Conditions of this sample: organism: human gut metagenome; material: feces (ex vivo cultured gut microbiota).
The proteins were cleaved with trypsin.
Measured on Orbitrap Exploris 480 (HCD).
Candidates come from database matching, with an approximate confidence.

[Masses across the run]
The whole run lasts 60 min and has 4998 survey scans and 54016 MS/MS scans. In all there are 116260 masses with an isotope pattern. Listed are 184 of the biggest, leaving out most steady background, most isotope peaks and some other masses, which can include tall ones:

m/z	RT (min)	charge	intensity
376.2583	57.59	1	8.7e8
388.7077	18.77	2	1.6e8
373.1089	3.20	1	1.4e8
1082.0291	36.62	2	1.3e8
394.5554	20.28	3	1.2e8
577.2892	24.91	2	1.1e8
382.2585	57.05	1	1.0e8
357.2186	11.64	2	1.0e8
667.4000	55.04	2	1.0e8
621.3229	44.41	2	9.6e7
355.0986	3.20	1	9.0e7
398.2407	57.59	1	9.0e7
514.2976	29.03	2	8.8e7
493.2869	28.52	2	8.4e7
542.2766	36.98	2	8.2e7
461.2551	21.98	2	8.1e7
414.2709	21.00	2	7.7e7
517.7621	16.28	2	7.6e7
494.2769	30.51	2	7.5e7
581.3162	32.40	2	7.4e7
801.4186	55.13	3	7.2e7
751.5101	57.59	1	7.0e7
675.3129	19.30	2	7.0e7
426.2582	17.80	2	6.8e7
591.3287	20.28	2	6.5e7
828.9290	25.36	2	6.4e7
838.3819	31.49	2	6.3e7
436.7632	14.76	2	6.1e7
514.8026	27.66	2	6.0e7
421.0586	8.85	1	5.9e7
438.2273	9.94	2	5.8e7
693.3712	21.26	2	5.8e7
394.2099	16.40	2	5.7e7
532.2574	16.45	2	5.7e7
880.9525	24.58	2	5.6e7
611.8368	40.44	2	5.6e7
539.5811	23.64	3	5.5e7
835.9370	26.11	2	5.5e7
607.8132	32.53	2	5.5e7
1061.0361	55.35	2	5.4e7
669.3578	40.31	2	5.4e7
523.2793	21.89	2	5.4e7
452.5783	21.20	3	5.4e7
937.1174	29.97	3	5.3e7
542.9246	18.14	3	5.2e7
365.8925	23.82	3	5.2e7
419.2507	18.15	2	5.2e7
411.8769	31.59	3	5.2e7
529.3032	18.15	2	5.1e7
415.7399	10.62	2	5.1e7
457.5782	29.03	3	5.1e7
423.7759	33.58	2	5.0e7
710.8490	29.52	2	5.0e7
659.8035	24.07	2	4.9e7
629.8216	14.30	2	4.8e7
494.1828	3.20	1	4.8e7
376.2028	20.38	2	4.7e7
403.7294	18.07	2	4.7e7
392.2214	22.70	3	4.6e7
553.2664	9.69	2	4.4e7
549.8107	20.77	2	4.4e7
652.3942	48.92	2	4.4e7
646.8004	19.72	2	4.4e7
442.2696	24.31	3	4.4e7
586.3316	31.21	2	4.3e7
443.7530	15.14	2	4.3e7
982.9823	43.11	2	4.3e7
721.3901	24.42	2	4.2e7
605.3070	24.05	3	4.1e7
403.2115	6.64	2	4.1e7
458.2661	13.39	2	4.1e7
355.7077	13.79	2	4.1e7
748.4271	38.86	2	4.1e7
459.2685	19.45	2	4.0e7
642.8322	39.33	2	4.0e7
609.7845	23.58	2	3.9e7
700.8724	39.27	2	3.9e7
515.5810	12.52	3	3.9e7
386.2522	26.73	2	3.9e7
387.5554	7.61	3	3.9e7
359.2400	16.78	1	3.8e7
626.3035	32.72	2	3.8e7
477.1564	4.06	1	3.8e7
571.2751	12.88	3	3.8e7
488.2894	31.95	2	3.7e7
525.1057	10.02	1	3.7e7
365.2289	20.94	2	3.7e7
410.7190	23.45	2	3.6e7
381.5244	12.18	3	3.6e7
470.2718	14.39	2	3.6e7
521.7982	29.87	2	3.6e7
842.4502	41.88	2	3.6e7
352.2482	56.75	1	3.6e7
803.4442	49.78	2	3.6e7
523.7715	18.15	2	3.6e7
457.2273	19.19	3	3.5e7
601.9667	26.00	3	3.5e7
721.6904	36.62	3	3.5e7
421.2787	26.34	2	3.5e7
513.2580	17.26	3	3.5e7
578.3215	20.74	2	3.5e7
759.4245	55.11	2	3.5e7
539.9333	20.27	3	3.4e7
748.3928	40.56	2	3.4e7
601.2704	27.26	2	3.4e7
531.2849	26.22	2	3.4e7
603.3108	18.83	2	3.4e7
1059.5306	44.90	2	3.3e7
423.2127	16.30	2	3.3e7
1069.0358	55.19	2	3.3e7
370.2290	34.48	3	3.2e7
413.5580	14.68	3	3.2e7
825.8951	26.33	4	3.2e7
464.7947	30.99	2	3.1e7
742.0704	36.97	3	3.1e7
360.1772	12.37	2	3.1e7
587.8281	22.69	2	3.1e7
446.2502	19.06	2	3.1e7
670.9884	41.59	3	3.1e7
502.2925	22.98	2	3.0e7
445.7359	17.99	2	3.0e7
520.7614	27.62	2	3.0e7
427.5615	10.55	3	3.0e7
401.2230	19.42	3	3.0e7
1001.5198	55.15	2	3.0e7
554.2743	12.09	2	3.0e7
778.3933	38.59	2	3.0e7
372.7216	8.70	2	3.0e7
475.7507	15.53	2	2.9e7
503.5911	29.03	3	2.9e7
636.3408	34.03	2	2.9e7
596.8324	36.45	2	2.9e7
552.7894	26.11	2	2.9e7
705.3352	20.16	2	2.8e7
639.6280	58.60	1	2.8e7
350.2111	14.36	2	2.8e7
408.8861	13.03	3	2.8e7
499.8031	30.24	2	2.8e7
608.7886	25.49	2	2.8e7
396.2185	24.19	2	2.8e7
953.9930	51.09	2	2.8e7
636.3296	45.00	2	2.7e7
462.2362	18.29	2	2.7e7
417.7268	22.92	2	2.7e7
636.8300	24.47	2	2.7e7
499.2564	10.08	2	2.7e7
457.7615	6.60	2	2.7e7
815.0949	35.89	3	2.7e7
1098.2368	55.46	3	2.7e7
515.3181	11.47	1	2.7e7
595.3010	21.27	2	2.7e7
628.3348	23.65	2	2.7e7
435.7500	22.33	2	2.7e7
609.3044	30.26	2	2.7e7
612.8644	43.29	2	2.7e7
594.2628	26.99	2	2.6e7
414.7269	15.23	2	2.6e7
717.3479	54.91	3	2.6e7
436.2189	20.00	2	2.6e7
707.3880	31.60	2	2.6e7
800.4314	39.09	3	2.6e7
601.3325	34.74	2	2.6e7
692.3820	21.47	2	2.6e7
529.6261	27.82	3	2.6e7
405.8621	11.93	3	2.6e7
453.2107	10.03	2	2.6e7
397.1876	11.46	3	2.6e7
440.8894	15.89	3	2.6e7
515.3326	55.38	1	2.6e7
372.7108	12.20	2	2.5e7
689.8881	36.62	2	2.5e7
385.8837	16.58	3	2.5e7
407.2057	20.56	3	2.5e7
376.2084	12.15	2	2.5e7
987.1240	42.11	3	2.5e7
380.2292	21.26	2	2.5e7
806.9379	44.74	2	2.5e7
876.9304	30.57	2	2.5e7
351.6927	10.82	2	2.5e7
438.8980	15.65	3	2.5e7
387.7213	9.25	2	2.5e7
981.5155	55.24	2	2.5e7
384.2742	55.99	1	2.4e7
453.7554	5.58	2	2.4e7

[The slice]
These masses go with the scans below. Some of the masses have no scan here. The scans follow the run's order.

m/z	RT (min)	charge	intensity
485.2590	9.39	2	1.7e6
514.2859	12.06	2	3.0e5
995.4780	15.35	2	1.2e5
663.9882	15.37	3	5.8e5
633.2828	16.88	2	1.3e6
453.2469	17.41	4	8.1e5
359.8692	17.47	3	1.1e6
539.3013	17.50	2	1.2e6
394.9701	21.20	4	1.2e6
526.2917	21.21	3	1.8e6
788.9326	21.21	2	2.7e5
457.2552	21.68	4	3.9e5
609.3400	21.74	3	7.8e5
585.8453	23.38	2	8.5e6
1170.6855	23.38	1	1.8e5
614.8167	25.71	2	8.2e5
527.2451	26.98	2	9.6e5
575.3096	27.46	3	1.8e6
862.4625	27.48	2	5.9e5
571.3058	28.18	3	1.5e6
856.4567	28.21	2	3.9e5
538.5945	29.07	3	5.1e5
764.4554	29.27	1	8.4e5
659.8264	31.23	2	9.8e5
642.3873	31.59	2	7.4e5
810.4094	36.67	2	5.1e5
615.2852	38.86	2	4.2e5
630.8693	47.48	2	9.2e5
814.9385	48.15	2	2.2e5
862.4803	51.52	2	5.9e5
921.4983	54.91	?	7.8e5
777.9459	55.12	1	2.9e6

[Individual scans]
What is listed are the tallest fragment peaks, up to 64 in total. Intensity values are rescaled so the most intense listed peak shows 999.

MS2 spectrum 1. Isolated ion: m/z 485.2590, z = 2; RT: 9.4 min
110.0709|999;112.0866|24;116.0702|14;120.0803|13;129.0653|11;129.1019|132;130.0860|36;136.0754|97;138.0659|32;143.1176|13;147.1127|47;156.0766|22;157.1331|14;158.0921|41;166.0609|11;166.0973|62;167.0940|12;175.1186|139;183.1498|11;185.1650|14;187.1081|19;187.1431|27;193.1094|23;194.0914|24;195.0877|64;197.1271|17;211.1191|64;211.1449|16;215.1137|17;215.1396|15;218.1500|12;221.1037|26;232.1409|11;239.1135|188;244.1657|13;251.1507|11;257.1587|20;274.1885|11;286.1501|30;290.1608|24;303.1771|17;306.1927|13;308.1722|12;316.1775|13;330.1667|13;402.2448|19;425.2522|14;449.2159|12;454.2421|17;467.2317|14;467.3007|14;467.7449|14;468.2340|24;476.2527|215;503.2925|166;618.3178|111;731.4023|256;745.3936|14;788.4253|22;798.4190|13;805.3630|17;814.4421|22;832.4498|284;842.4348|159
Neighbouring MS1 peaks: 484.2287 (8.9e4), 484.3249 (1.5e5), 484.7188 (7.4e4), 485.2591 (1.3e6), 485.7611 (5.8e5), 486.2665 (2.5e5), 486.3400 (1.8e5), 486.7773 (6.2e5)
Match: HTIDTVAGR
How sure: secure
Fragment matches: 175.1186 = y1, 232.1409 = y2, 303.1771 = y3, 402.2448 = y4, 503.2925 = y5, 618.3178 = y6, 731.4023 = y7, 832.4498 = y8, 239.1135 = b2, 158.0921 = y1-NH3, 215.1137 = y2-NH3, 286.1501 = y3-NH3, 814.4421 = y8-H2O, 221.1037 = b2-H2O, 449.2159 = b4-H2O, 211.1191 = a2, 476.2527 = precursor-H2O^2+, 129.0653 = AG internal, 187.1431 = TI-CO internal, 197.1271 = TI-H2O internal, 215.1396 = TI internal, 330.1667 = TID internal, 110.0709 = Imm-H, 112.0866 = Imm-R-NH3

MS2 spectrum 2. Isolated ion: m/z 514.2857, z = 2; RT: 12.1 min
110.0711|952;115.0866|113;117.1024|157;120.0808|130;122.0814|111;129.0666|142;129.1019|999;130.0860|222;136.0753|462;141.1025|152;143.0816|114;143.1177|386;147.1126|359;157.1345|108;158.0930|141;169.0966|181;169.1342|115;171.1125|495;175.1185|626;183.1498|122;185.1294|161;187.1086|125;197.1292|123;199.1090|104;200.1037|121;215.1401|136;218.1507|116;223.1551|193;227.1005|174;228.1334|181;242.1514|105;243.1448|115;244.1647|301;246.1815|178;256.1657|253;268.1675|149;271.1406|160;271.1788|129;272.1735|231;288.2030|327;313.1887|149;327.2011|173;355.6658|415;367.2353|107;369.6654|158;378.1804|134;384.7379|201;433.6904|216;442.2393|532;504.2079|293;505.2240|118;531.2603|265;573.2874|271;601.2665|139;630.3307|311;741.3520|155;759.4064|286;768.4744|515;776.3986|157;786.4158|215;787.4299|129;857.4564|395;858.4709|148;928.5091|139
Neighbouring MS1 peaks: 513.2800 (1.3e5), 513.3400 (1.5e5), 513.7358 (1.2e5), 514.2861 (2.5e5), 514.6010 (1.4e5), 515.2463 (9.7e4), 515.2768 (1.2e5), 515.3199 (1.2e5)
Match: VAAGVVNAGNR
How sure: secure
Fragment matches: 175.1185 = y1, 531.2603 = y5, 630.3307 = y6, 786.4158 = y8, 857.4564 = y9, 171.1125 = b2, 242.1514 = b3, 158.0930 = y1-NH3, 143.1177 = a2, 200.1037 = AAG internal, 228.1334 = AGV internal, 256.1657 = GVV internal, 313.1887 = VVN internal, 327.2011 = AGVV internal

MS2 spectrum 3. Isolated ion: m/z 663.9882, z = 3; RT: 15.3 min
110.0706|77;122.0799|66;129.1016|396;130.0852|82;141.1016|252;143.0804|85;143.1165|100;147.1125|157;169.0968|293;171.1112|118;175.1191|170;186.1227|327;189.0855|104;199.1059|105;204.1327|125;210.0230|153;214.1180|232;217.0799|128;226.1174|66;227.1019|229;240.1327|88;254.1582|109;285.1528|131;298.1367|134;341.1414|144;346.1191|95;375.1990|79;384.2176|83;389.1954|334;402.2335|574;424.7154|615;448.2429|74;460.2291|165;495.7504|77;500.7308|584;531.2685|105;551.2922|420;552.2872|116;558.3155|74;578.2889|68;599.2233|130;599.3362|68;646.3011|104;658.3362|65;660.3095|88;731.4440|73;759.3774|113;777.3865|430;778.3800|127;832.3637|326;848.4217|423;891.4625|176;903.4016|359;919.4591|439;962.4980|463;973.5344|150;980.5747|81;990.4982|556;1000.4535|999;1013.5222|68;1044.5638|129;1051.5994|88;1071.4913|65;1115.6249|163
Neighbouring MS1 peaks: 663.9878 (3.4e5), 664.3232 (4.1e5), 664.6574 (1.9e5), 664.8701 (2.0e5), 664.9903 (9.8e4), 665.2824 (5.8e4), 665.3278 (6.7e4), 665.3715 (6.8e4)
Match: RPAPEPEAAAPAGDEEPTGK
How sure: secure
Fragment matches: 147.1125 = y1, 204.1327 = y2, 402.2335 = y4, 531.2685 = y5, 660.3095 = y6, 832.3637 = y8, 903.4016 = y9, 1000.4535 = y10, 500.7308 = y10^2+, 1071.4913 = y11, 254.1582 = b2, 551.2922 = b5, 777.3865 = b7, 389.1954 = b7^2+, 848.4217 = b8, 424.7154 = b8^2+, 919.4591 = b9, 460.2291 = b9^2+, 990.4982 = b10, 495.7504 = b10^2+, 129.1016 = y1-H2O, 130.0852 = y1-NH3, 186.1227 = y2-H2O, 384.2176 = y4-H2O, 759.3774 = b7-H2O, 891.4625 = a9, 962.4980 = a10, 141.1016 = PA-CO internal, 143.0804 = AA internal, 169.0968 = PA internal, 171.1112 = PT-CO internal, 199.1059 = PT internal, 214.1180 = AAA internal, 226.1174 = PAG internal, 227.1019 = PE internal, 240.1327 = AAP internal, 298.1367 = APE internal, 341.1414 = PAGD internal

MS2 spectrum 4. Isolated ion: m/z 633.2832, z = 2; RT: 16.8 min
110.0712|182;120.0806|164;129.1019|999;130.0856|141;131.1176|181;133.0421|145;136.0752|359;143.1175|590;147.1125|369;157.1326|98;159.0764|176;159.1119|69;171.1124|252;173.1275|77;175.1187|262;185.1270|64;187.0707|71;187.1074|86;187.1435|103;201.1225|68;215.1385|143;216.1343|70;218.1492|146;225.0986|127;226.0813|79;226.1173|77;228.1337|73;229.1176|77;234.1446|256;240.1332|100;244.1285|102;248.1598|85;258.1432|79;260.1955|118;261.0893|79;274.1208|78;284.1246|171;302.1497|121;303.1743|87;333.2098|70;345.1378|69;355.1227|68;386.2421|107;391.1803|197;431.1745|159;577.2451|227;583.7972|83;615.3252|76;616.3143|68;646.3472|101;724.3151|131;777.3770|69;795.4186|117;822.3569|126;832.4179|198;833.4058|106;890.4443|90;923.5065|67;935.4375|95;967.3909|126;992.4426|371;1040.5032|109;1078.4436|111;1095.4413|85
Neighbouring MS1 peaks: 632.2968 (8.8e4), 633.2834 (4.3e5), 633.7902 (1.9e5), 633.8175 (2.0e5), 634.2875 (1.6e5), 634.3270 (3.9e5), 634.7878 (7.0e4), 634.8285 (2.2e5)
Match: AVQNEFGEKDE
How sure: secure
Fragment matches: 391.1803 = y3, 577.2451 = y5, 724.3151 = y6, 967.3909 = y8, 1095.4413 = y9, 171.1124 = b2, 1078.4436 = y9-NH3, 143.1175 = a2, 120.0806 = Imm-F

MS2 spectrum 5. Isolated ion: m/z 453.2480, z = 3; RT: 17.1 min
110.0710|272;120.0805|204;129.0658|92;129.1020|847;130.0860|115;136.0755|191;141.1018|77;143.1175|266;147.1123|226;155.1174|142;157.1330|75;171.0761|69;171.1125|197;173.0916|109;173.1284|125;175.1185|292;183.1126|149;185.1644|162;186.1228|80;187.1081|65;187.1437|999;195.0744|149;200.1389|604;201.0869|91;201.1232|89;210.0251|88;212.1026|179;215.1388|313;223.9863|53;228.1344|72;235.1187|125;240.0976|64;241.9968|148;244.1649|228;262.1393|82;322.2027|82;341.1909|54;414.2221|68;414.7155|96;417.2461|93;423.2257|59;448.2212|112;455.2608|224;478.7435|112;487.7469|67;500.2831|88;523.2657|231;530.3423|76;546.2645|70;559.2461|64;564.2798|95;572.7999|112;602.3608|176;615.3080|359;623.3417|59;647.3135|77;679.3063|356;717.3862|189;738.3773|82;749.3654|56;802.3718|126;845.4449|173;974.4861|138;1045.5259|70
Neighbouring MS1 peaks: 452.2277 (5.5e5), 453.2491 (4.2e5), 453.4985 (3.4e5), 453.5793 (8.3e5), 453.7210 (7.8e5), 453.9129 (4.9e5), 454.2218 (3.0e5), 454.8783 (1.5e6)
Match: KPSAAAPAAYPTGR
How sure: probable
Fragment matches: 175.1185 = y1, 974.4861 = y10, 487.7469 = y10^2+, 1045.5259 = y11, 523.2657 = y11^2+, 615.3080 = y13^2+, 455.2608 = b5, 228.1344 = b5^2+, 623.3417 = b7, 647.3135 = y6-NH3, 478.7435 = y10-H2O^2+, 136.0755 = Imm-Y

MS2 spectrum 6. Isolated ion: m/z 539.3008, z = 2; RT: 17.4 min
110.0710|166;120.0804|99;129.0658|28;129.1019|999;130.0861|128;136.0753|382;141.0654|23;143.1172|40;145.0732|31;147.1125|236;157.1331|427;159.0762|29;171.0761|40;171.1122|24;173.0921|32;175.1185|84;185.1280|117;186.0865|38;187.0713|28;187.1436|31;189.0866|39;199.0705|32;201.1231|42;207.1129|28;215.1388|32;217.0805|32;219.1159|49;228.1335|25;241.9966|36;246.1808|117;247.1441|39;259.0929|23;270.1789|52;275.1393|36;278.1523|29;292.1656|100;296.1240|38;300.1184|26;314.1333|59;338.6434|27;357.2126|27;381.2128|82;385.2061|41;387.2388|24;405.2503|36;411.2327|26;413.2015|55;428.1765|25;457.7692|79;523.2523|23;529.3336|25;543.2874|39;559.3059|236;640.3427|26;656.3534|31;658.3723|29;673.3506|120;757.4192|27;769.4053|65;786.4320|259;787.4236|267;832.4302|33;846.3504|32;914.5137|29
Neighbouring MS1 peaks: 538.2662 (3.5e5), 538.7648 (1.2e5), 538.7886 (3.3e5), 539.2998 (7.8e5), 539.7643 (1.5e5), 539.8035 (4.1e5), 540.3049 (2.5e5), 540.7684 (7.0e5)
Match: YKLNPSEVK
How sure: secure
Fragment matches: 147.1125 = y1, 246.1808 = y2, 559.3059 = y5, 673.3506 = y6, 786.4320 = y7, 914.5137 = y8, 457.7692 = y8^2+, 292.1656 = b2, 405.2503 = b3, 832.4302 = b7, 129.1019 = y1-H2O, 130.0861 = y1-NH3, 357.2126 = y3-H2O, 769.4053 = y7-NH3, 385.2061 = y7-NH3^2+, 275.1393 = b2-NH3, 387.2388 = b3-H2O, 296.1240 = PSE-H2O internal, 314.1333 = PSE internal, 413.2015 = PSEV internal, 428.1765 = NPSE internal, 136.0753 = Imm-Y

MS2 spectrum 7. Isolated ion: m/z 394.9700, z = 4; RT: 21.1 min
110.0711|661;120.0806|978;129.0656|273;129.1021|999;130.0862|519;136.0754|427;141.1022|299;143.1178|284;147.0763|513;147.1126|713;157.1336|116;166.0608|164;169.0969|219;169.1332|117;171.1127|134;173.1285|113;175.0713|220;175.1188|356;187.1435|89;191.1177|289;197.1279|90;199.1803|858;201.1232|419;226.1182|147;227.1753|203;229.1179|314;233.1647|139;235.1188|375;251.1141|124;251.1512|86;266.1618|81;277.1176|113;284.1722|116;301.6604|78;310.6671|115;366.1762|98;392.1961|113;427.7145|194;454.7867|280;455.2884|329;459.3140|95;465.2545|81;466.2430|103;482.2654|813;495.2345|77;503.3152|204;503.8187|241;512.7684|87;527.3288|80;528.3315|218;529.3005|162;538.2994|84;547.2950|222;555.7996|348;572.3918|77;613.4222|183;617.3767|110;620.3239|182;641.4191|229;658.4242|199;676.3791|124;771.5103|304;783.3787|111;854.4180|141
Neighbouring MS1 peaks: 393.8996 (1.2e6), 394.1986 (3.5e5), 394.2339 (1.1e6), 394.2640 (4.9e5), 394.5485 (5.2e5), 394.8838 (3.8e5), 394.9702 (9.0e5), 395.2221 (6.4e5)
Match: LIPAGTGLAYHQAHK
How sure: secure
Fragment matches: 147.1126 = y1, 284.1722 = y2, 620.3239 = y5, 310.6671 = y5^2+, 783.3787 = y6, 392.1961 = y6^2+, 854.4180 = y7, 427.7145 = y7^2+, 512.7684 = y9^2+, 227.1753 = b2, 129.1021 = y1-H2O, 130.0862 = y1-NH3, 266.1618 = y2-H2O, 465.2545 = y4-H2O, 466.2430 = y4-NH3, 199.1803 = a2, 226.1182 = PAG internal, 110.0711 = Imm-H, 136.0754 = Imm-Y

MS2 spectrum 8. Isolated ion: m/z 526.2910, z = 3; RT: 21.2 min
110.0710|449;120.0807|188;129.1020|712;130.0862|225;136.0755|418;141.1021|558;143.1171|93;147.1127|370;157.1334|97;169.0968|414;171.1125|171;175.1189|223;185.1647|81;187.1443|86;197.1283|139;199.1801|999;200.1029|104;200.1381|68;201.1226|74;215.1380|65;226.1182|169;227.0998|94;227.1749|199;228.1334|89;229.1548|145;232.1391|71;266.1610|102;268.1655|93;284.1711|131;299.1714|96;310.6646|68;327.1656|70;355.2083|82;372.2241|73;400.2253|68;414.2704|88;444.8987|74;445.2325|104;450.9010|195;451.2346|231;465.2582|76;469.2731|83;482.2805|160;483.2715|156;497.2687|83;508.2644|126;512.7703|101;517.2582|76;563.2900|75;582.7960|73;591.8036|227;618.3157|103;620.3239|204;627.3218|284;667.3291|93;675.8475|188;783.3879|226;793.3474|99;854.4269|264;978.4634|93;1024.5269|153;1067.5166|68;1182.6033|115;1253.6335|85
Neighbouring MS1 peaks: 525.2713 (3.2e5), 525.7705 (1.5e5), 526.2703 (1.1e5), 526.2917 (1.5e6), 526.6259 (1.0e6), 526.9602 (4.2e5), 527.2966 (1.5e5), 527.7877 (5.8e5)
Same neutral mass as scan 7, at another charge and at about the same time. Recurring here: scan 7's b2, y1, y2, y5, y5^2+, y6, y7 and y9^2+.
Match: LIPAGTGLAYHQAHK
How sure: secure
Fragment matches: 147.1127 = y1, 284.1711 = y2, 355.2083 = y3, 483.2715 = y4, 620.3239 = y5, 310.6646 = y5^2+, 783.3879 = y6, 854.4269 = y7, 1024.5269 = y9, 512.7703 = y9^2+, 563.2900 = y10^2+, 1182.6033 = y11, 591.8036 = y11^2+, 1253.6335 = y12, 627.3218 = y12^2+, 675.8475 = y13^2+, 450.9010 = y13^3+, 227.1749 = b2, 129.1020 = y1-H2O, 130.0862 = y1-NH3, 266.1610 = y2-H2O, 465.2582 = y4-H2O, 582.7960 = y11-H2O^2+, 618.3157 = y12-H2O^2+, 667.3291 = y13-NH3^2+, 199.1801 = a2, 141.1021 = PA-CO internal, 143.1171 = GL-CO internal, 169.0968 = PA internal, 171.1125 = GL internal, 200.1029 = QA internal, 226.1182 = PAG internal, 327.1656 = PAGT internal, 497.2687 = PAGTGL internal, 110.0710 = Imm-H, 136.0755 = Imm-Y, 451.2346 = y13^3+ isotope

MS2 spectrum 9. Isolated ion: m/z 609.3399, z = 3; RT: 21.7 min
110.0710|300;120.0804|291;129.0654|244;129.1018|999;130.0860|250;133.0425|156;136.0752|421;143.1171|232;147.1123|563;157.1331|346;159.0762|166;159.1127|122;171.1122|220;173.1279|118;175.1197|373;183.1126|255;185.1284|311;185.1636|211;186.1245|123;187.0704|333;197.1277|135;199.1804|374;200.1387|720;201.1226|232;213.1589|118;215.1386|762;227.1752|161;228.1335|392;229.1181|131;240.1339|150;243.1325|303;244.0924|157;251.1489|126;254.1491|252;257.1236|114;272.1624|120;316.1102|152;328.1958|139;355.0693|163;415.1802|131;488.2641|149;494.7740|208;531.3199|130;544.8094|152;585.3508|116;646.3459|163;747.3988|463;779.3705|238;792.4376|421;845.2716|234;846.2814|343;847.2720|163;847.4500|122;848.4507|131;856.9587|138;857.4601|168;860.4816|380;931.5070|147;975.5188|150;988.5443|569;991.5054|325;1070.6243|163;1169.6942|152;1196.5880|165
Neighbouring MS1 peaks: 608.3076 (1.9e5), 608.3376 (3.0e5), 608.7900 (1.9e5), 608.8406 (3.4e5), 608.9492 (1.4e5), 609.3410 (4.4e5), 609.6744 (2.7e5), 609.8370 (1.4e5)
Match: LEGEEVVVTRPNDLKK
How sure: probable
Fragment matches: 147.1123 = y1, 1070.6243 = y9, 1169.6942 = y10, 585.3508 = y10^2+, 792.4376 = y14^2+, 856.9587 = y15^2+, 243.1325 = b2, 129.1018 = y1-H2O, 130.0860 = y1-NH3, 848.4507 = y15-NH3^2+, 215.1386 = a2, 272.1624 = a3, 857.4601 = y15^2+ isotope
Probable co-eluting peptide: GAVGALTDEVKR (2+), giving 129.0654 = b2, 175.1197 = y1, 228.1335 = b3, 531.3199 = y4, 646.3459 = y5, 747.3988 = y6, 860.4816 = y7

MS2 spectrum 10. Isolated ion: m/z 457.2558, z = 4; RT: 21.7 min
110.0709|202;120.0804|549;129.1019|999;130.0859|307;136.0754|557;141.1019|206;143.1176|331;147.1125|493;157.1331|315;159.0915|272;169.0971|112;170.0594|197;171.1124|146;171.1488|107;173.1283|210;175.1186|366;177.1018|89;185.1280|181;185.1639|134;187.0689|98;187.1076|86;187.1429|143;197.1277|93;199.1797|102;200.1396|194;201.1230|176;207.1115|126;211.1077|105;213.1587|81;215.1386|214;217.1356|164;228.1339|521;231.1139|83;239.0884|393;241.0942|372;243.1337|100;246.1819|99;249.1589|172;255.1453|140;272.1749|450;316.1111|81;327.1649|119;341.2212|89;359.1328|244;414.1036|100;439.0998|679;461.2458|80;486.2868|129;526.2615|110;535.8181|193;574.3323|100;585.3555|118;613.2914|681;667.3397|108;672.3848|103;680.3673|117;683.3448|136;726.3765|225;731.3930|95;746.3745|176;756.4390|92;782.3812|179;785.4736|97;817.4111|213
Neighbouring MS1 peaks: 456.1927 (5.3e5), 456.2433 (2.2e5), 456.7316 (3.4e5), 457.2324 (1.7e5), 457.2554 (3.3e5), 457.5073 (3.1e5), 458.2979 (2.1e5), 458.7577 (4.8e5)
Same neutral mass as scan 9, at another charge and at about the same time. Shared peaks include scan 9's b2, y1 and y10^2+.
Match: LEGEEVVVTRPNDLKK
How sure: probable
Fragment matches: 147.1125 = y1, 486.2868 = y8^2+, 535.8181 = y9^2+, 585.3555 = y10^2+, 243.1337 = b2, 129.1019 = y1-H2O, 130.0859 = y1-NH3, 215.1386 = a2

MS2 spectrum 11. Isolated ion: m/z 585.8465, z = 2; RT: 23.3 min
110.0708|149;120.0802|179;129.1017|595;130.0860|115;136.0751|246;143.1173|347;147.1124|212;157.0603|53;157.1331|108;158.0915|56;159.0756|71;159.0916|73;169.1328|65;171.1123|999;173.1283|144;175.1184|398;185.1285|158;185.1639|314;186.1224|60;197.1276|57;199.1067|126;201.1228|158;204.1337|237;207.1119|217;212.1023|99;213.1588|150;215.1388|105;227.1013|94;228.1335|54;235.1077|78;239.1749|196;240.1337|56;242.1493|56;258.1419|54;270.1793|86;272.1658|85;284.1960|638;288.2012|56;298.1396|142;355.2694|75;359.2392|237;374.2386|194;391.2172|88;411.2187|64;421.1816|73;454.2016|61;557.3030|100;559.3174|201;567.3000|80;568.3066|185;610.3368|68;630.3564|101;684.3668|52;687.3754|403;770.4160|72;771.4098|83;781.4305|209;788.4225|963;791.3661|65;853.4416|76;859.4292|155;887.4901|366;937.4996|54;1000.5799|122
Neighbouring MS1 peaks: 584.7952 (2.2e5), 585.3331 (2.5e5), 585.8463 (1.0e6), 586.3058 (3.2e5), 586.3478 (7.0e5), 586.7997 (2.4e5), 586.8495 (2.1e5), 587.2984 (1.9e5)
Match: VALVTGAGQGIGK
How sure: secure
Fragment matches: 147.1124 = y1, 204.1337 = y2, 374.2386 = y4, 559.3174 = y6, 630.3564 = y7, 687.3754 = y8, 788.4225 = y9, 887.4901 = y10, 1000.5799 = y11, 171.1123 = b2, 284.1960 = b3, 129.1017 = y1-H2O, 130.0860 = y1-NH3, 186.1224 = y2-H2O, 770.4160 = y9-H2O, 143.1173 = a2, 157.1331 = AL-CO internal, 159.0756 = TG internal, 173.1283 = VT-CO internal, 185.1285 = AL internal, 185.1639 = LV-CO internal, 201.1228 = VT internal, 213.1588 = LV internal, 228.1335 = GIG internal, 240.1337 = VTG-H2O internal, 258.1419 = VTG internal

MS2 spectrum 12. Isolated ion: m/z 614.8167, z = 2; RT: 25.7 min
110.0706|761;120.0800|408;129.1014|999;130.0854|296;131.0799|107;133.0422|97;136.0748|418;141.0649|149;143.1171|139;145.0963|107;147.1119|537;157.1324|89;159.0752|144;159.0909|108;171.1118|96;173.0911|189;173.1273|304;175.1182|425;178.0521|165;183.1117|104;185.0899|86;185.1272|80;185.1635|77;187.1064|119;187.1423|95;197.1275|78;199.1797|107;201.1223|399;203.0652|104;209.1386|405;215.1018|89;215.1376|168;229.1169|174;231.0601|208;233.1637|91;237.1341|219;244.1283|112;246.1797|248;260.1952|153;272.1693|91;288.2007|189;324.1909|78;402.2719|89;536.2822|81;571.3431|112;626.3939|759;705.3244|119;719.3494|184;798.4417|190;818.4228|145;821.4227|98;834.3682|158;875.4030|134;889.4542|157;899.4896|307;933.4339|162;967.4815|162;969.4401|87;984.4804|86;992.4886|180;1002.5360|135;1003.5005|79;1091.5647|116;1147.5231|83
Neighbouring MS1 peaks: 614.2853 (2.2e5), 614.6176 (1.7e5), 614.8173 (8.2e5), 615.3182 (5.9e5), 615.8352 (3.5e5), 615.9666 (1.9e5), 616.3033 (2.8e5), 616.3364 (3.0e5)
Match: HVDSTTWAALK
How sure: secure
Fragment matches: 147.1119 = y1, 260.1952 = y2, 402.2719 = y4, 992.4886 = y9, 1091.5647 = y10, 237.1341 = b2, 969.4401 = b9, 129.1014 = y1-H2O, 130.0854 = y1-NH3, 209.1386 = a2, 110.0706 = Imm-H, 159.0909 = Imm-W

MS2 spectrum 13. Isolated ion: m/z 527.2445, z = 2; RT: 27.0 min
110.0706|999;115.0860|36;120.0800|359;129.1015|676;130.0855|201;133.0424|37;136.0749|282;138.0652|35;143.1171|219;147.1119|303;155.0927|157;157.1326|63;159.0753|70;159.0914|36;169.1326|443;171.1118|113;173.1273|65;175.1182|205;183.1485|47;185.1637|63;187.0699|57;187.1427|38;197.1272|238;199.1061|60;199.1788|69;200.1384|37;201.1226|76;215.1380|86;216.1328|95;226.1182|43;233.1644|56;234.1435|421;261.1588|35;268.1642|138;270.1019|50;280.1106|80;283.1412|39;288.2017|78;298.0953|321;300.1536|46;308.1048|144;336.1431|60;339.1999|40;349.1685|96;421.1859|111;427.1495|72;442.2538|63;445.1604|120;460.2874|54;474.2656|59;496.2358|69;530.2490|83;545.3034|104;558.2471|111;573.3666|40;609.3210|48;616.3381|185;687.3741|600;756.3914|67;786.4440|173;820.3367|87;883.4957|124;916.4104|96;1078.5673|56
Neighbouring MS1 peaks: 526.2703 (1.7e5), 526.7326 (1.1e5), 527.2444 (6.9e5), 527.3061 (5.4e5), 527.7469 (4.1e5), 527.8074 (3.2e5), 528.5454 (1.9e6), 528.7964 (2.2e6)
Match: HC(cam)FLFDSK
How sure: secure
Fragment matches: 147.1119 = y1, 234.1435 = y2, 349.1685 = y3, 496.2358 = y4, 609.3210 = y5, 756.3914 = y6, 916.4104 = y7, 298.0953 = b2, 445.1604 = b3, 558.2471 = b4, 820.3367 = b6, 129.1015 = y1-H2O, 130.0855 = y1-NH3, 216.1328 = y2-H2O, 427.1495 = b3-H2O, 270.1019 = a2, 530.2490 = a4, 421.1859 = C(cam)FL internal, 110.0706 = Imm-H, 120.0800 = Imm-F, 133.0424 = Imm-C(cam)

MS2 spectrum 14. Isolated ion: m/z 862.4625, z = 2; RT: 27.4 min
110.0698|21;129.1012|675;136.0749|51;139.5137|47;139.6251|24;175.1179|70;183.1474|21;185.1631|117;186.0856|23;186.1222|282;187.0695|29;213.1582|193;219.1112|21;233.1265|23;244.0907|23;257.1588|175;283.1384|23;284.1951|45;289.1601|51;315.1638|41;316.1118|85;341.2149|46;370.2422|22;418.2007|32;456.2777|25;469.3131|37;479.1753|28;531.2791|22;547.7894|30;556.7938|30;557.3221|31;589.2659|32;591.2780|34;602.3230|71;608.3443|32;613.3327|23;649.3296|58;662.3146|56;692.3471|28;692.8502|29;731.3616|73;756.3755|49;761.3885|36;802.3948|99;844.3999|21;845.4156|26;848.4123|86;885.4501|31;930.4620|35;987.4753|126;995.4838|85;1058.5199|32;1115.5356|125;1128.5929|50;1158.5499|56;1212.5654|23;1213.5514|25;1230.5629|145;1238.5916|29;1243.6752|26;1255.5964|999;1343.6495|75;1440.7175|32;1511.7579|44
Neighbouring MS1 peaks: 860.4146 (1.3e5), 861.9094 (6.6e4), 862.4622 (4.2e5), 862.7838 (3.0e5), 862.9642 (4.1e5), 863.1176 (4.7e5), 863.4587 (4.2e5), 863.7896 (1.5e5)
Match: VLAGKPYFSVASGGGTGR
How sure: secure
Fragment matches: 175.1179 = y1, 591.2780 = y7, 662.3146 = y8, 761.3885 = y9, 848.4123 = y10, 995.4838 = y11, 1158.5499 = y12, 1255.5964 = y13, 692.3471 = y14^2+, 1440.7175 = y15, 1511.7579 = y16, 756.3755 = y16^2+, 213.1582 = b2, 284.1951 = b3, 341.2149 = b4, 469.3131 = b5, 1238.5916 = y13-NH3, 602.3230 = b12-NH3^2+, 185.1631 = a2, 186.1222 = GK internal, 257.1588 = AGK internal, 315.1638 = VASG internal, 370.2422 = LAGK internal, 136.0749 = Imm-Y, 692.8502 = y14^2+ isotope
Probable co-eluting peptide: KVEVTKENTTIIDGAGQAEAIENR (3+), giving 289.1601 = y2, 418.2007 = y3, 456.2777 = b4, 557.3221 = b5, 731.3616 = y6, 802.3948 = y7, 930.4620 = y8, 987.4753 = y9, 1058.5199 = y10, 1115.5356 = y11, 1230.5629 = y12, 1243.6752 = b11, 1343.6495 = y13

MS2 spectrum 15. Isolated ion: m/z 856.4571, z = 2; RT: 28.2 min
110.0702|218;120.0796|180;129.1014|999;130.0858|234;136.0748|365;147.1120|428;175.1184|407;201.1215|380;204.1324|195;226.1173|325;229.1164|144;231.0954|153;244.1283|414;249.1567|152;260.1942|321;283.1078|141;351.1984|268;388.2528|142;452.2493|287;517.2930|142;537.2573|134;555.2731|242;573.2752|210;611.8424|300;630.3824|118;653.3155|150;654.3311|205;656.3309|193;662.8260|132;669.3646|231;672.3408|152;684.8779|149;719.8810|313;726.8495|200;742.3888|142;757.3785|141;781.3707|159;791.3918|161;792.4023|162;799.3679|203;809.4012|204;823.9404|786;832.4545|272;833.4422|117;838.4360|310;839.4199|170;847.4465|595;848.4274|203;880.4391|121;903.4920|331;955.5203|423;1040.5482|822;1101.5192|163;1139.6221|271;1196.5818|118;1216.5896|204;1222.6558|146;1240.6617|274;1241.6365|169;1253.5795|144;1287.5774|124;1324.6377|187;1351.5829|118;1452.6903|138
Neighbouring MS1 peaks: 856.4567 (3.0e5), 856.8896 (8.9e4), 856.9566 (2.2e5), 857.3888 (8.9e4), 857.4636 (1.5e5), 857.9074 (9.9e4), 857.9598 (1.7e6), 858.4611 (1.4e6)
Match: EVDKTVHAAMLEQLK
How sure: secure
Fragment matches: 147.1120 = y1, 260.1942 = y2, 388.2528 = y3, 517.2930 = y4, 630.3824 = y5, 832.4545 = y7, 903.4920 = y8, 452.2493 = y8^2+, 1040.5482 = y9, 1139.6221 = y10, 1240.6617 = y11, 684.8779 = y12^2+, 742.3888 = y13^2+, 229.1164 = b2, 573.2752 = b5, 672.3408 = b6, 809.4012 = b7, 880.4391 = b8, 1324.6377 = b12, 662.8260 = b12^2+, 1452.6903 = b13, 726.8495 = b13^2+, 129.1014 = y1-H2O, 130.0858 = y1-NH3, 1222.6558 = y11-H2O, 555.2731 = b5-H2O, 654.3311 = b6-H2O, 791.3918 = b7-H2O, 201.1215 = a2, 847.4465 = precursor-H2O^2+, 244.1283 = DK internal, 110.0702 = Imm-H, 792.4023 = b7-H2O isotope

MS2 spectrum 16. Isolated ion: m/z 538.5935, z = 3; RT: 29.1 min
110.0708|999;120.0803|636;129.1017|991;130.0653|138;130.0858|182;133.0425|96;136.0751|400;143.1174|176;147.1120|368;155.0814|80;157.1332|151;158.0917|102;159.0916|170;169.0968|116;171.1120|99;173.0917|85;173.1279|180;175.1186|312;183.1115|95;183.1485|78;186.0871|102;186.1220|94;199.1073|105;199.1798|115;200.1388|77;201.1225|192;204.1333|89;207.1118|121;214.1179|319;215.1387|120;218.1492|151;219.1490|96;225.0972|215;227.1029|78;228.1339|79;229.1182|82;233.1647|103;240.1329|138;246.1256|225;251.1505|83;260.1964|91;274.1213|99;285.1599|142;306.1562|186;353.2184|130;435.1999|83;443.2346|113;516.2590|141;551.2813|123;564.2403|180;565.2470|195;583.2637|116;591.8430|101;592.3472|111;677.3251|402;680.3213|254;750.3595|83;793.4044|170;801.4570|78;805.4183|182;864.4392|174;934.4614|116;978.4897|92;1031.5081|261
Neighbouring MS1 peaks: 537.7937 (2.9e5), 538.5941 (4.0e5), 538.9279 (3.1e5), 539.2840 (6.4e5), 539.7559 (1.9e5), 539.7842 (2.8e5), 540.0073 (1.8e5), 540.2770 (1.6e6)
Match: HSAWTPEKLEEMR
How sure: secure
Fragment matches: 175.1186 = y1, 306.1562 = y2, 435.1999 = y3, 564.2403 = y4, 677.3251 = y5, 805.4183 = y6, 934.4614 = y7, 1031.5081 = y8, 516.2590 = y8^2+, 225.0972 = b2, 583.2637 = b5, 680.3213 = b6, 158.0917 = y1-NH3, 565.2470 = b5-H2O, 110.0708 = Imm-H, 159.0916 = Imm-W

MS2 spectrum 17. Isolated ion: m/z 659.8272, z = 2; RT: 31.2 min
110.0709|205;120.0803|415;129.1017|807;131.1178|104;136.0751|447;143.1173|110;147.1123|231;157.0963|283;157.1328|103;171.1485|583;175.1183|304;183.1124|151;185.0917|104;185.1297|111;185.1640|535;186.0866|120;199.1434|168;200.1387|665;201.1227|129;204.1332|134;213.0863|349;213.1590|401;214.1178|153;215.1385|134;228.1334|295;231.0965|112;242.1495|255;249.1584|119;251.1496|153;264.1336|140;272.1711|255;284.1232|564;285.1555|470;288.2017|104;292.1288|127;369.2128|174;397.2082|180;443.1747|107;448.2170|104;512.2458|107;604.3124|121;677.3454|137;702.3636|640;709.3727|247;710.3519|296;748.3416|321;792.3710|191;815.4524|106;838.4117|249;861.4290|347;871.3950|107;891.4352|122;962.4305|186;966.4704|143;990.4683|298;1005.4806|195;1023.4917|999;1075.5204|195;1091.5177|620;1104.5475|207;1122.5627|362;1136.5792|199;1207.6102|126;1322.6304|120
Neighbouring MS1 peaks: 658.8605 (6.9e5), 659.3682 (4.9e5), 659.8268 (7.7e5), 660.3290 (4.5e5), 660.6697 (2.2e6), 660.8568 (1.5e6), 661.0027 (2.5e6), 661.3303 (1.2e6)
Match: NLTELSEDELR
How sure: probable
Fragment matches: 175.1183 = y1, 288.2017 = y2, 748.3416 = y6, 861.4290 = y7, 990.4683 = y8, 1091.5177 = y9, 228.1334 = b2, 200.1387 = a2

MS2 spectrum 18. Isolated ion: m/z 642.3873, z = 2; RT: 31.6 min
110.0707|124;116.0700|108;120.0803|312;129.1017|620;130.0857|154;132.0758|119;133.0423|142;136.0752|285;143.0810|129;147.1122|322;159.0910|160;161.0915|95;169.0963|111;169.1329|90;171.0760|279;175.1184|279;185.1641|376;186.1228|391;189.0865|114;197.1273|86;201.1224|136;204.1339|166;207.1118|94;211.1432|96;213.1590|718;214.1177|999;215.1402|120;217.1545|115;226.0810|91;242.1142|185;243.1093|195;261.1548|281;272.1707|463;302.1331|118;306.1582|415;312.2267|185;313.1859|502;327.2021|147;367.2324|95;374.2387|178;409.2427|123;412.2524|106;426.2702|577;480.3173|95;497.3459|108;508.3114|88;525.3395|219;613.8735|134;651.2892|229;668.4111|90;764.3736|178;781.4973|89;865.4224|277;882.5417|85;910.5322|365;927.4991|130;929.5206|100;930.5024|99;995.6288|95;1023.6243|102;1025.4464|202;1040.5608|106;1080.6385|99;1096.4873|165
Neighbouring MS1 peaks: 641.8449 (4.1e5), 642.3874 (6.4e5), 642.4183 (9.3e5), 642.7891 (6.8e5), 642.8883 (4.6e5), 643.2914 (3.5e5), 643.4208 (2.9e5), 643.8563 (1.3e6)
Match: RLIPSTLELGGK
How sure: probable
Fragment matches: 147.1122 = y1, 204.1339 = y2, 261.1548 = y3, 374.2387 = y4, 668.4111 = b6, 781.4973 = b7, 910.5322 = b8, 1023.6243 = b9, 1080.6385 = b10, 129.1017 = y1-H2O, 130.0857 = y1-NH3, 186.1228 = y2-H2O, 882.5417 = a8, 995.6288 = a9

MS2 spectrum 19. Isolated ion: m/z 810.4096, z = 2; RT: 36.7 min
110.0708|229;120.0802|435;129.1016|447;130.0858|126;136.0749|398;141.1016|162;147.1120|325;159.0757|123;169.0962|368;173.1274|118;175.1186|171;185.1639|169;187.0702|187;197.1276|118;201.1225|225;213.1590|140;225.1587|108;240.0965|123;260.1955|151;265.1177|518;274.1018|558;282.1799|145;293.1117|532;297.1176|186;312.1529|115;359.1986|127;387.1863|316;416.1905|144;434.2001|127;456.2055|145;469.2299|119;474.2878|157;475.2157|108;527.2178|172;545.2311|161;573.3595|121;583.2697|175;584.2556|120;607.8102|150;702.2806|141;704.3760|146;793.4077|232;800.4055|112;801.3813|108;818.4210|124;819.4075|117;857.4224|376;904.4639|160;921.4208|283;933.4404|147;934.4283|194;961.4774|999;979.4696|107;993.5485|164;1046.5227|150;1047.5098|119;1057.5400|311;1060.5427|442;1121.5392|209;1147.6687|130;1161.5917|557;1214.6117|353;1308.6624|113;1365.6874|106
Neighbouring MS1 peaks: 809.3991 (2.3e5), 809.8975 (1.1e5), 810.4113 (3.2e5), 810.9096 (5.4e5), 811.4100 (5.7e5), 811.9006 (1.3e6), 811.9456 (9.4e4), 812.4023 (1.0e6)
Match: EYIPAIDNGIQGAMK
How sure: secure
Fragment matches: 147.1120 = y1, 704.3760 = y7, 818.4210 = y8, 933.4404 = y9, 1046.5227 = y10, 607.8102 = y12^2+, 293.1117 = b2, 129.1016 = y1-H2O, 130.0858 = y1-NH3, 801.3813 = y8-NH3, 265.1177 = a2, 282.1799 = IPA internal, 136.0749 = Imm-Y

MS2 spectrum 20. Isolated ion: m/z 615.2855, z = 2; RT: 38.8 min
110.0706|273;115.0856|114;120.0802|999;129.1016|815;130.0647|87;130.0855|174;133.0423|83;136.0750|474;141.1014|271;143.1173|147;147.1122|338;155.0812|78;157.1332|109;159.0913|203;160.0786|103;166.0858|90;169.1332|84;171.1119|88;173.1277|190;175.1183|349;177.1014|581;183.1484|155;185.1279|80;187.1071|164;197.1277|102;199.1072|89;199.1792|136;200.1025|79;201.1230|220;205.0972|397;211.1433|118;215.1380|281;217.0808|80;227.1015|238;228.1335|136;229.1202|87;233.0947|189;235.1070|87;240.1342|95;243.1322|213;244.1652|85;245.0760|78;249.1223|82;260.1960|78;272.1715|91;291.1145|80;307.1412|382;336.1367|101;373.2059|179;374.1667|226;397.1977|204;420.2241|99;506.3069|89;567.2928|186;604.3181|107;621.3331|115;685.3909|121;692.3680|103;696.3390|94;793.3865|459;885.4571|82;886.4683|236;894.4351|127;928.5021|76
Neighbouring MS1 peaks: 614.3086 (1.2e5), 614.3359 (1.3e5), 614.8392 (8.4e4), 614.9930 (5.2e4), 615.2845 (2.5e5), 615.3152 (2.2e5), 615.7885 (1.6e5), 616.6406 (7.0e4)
Match: GFMTPEFIC(cam)K
How sure: secure
Fragment matches: 147.1122 = y1, 307.1412 = y2, 420.2241 = y3, 567.2928 = y4, 696.3390 = y5, 793.3865 = y6, 397.1977 = y6^2+, 894.4351 = y7, 205.0972 = b2, 336.1367 = b3, 129.1016 = y1-H2O, 130.0855 = y1-NH3, 177.1014 = a2, 374.1667 = PEF internal, 120.0802 = Imm-F, 133.0423 = Imm-C(cam)

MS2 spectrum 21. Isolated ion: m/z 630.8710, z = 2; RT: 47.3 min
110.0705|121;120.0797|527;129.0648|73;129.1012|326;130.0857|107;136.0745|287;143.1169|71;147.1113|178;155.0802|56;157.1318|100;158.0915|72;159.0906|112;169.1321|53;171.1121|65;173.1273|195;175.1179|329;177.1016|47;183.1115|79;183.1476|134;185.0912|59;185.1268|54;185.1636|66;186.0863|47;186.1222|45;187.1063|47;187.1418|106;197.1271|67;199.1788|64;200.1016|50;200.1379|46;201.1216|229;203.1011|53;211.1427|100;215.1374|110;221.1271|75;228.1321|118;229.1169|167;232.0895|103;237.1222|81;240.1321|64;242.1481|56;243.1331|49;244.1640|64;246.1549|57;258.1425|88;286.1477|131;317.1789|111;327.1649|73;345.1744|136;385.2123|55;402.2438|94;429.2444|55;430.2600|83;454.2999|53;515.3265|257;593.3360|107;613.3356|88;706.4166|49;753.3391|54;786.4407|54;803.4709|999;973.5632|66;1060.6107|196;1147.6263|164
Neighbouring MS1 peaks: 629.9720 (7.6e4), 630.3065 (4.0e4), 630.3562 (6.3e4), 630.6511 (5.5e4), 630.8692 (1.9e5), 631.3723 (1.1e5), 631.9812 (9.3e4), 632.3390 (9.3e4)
Match: ISSGLPIFALSR
How sure: secure
Fragment matches: 175.1179 = y1, 593.3360 = y5, 706.4166 = y6, 803.4709 = y7, 402.2438 = y7^2+, 1060.6107 = y10, 201.1216 = b2, 345.1744 = b4, 158.0915 = y1-NH3, 429.2444 = y4-NH3, 786.4407 = y7-NH3, 183.1115 = b2-H2O, 327.1649 = b4-H2O, 173.1273 = a2, 317.1789 = a4, 143.1169 = GL-CO internal, 157.1318 = AL-CO internal, 171.1121 = GL internal, 183.1476 = LP-CO internal, 185.1268 = AL internal, 211.1427 = LP internal, 232.0895 = SSG internal, 240.1321 = SGL-H2O internal, 258.1425 = SGL internal, 120.0797 = Imm-F

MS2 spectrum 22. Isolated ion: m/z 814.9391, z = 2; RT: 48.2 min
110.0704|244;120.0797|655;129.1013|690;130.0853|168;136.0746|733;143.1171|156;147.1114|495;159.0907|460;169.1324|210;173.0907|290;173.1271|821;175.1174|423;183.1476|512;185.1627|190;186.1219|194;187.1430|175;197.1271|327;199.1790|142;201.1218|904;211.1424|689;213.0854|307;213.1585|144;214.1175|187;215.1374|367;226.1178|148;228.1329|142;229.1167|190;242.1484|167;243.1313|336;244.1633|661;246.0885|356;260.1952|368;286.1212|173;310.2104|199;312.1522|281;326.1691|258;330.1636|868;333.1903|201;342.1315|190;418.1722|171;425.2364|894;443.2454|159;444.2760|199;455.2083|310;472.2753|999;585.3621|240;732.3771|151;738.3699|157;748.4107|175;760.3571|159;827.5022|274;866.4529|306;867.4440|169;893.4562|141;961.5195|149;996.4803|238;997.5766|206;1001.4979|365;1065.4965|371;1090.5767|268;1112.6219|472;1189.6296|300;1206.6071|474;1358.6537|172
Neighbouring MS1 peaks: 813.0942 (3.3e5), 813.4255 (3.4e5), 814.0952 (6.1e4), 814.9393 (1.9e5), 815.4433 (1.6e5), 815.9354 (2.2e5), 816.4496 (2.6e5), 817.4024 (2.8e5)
Match: ATMNVDGLAQALSLPK
How sure: probable
Fragment matches: 147.1114 = y1, 244.1633 = y2, 444.2760 = y4, 1112.6219 = y11, 173.0907 = b2, 418.1722 = b4, 129.1013 = y1-H2O, 130.0853 = y1-NH3, 286.1212 = b3-H2O

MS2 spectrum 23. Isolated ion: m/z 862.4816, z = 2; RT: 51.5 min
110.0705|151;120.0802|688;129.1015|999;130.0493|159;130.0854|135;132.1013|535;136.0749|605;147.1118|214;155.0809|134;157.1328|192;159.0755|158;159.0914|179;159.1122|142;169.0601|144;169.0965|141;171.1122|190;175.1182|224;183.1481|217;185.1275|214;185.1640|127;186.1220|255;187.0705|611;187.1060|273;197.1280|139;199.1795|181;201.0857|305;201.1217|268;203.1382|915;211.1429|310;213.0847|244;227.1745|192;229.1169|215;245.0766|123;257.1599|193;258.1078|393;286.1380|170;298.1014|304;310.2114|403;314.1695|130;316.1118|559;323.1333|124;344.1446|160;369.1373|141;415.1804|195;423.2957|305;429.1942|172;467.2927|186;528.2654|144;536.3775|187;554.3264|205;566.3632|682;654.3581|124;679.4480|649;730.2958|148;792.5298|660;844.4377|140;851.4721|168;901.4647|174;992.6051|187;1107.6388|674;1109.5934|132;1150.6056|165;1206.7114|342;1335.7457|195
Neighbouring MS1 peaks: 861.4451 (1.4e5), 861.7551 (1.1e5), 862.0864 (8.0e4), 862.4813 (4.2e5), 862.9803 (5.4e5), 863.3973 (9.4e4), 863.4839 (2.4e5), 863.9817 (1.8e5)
Match: AGKPLVIIAEDVEGEAL
How sure: secure
Fragment matches: 132.1013 = y1, 203.1382 = y2, 257.1599 = b3, 467.2927 = b5, 566.3632 = b6, 679.4480 = b7, 792.5298 = b8, 992.6051 = b10, 1107.6388 = b11, 554.3264 = b11^2+, 1206.7114 = b12, 1335.7457 = b13, 185.1275 = y2-H2O, 314.1695 = y3-H2O, 258.1078 = GEA internal, 286.1380 = VEG internal, 298.1014 = AED-H2O internal, 310.2114 = PLV internal, 316.1118 = AED internal, 344.1446 = EDV internal, 415.1804 = AEDV internal, 423.2957 = PLVI internal, 429.1942 = IAED internal, 536.3775 = PLVII internal

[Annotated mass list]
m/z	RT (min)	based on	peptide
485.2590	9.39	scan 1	HTIDTVAGR
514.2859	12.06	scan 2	VAAGVVNAGNR
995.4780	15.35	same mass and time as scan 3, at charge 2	RPAPEPEAAAPAGDEEPTGK
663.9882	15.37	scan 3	RPAPEPEAAAPAGDEEPTGK
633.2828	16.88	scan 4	AVQNEFGEKDE
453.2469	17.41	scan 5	KPSAAAPAAYPTGR
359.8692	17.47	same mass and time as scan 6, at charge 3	YKLNPSEVK
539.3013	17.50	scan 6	YKLNPSEVK
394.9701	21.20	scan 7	LIPAGTGLAYHQAHK
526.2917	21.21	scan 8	LIPAGTGLAYHQAHK
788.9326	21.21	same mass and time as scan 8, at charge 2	LIPAGTGLAYHQAHK
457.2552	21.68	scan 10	LEGEEVVVTRPNDLKK
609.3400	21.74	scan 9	LEGEEVVVTRPNDLKK
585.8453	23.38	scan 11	VALVTGAGQGIGK
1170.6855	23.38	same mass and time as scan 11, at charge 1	VALVTGAGQGIGK
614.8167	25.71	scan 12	HVDSTTWAALK
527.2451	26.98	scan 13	HC(cam)FLFDSK
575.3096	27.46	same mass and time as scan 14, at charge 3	VLAGKPYFSVASGGGTGR
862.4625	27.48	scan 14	VLAGKPYFSVASGGGTGR
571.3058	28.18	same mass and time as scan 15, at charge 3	EVDKTVHAAMLEQLK
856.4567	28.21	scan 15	EVDKTVHAAMLEQLK
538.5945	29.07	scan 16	HSAWTPEKLEEMR
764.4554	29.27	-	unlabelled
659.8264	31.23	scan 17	NLTELSEDELR
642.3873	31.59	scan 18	RLIPSTLELGGK
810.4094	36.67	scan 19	EYIPAIDNGIQGAMK
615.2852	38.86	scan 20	GFMTPEFIC(cam)K
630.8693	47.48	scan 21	ISSGLPIFALSR
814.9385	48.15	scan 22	ATMNVDGLAQALSLPK
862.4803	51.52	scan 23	AGKPLVIIAEDVEGEAL
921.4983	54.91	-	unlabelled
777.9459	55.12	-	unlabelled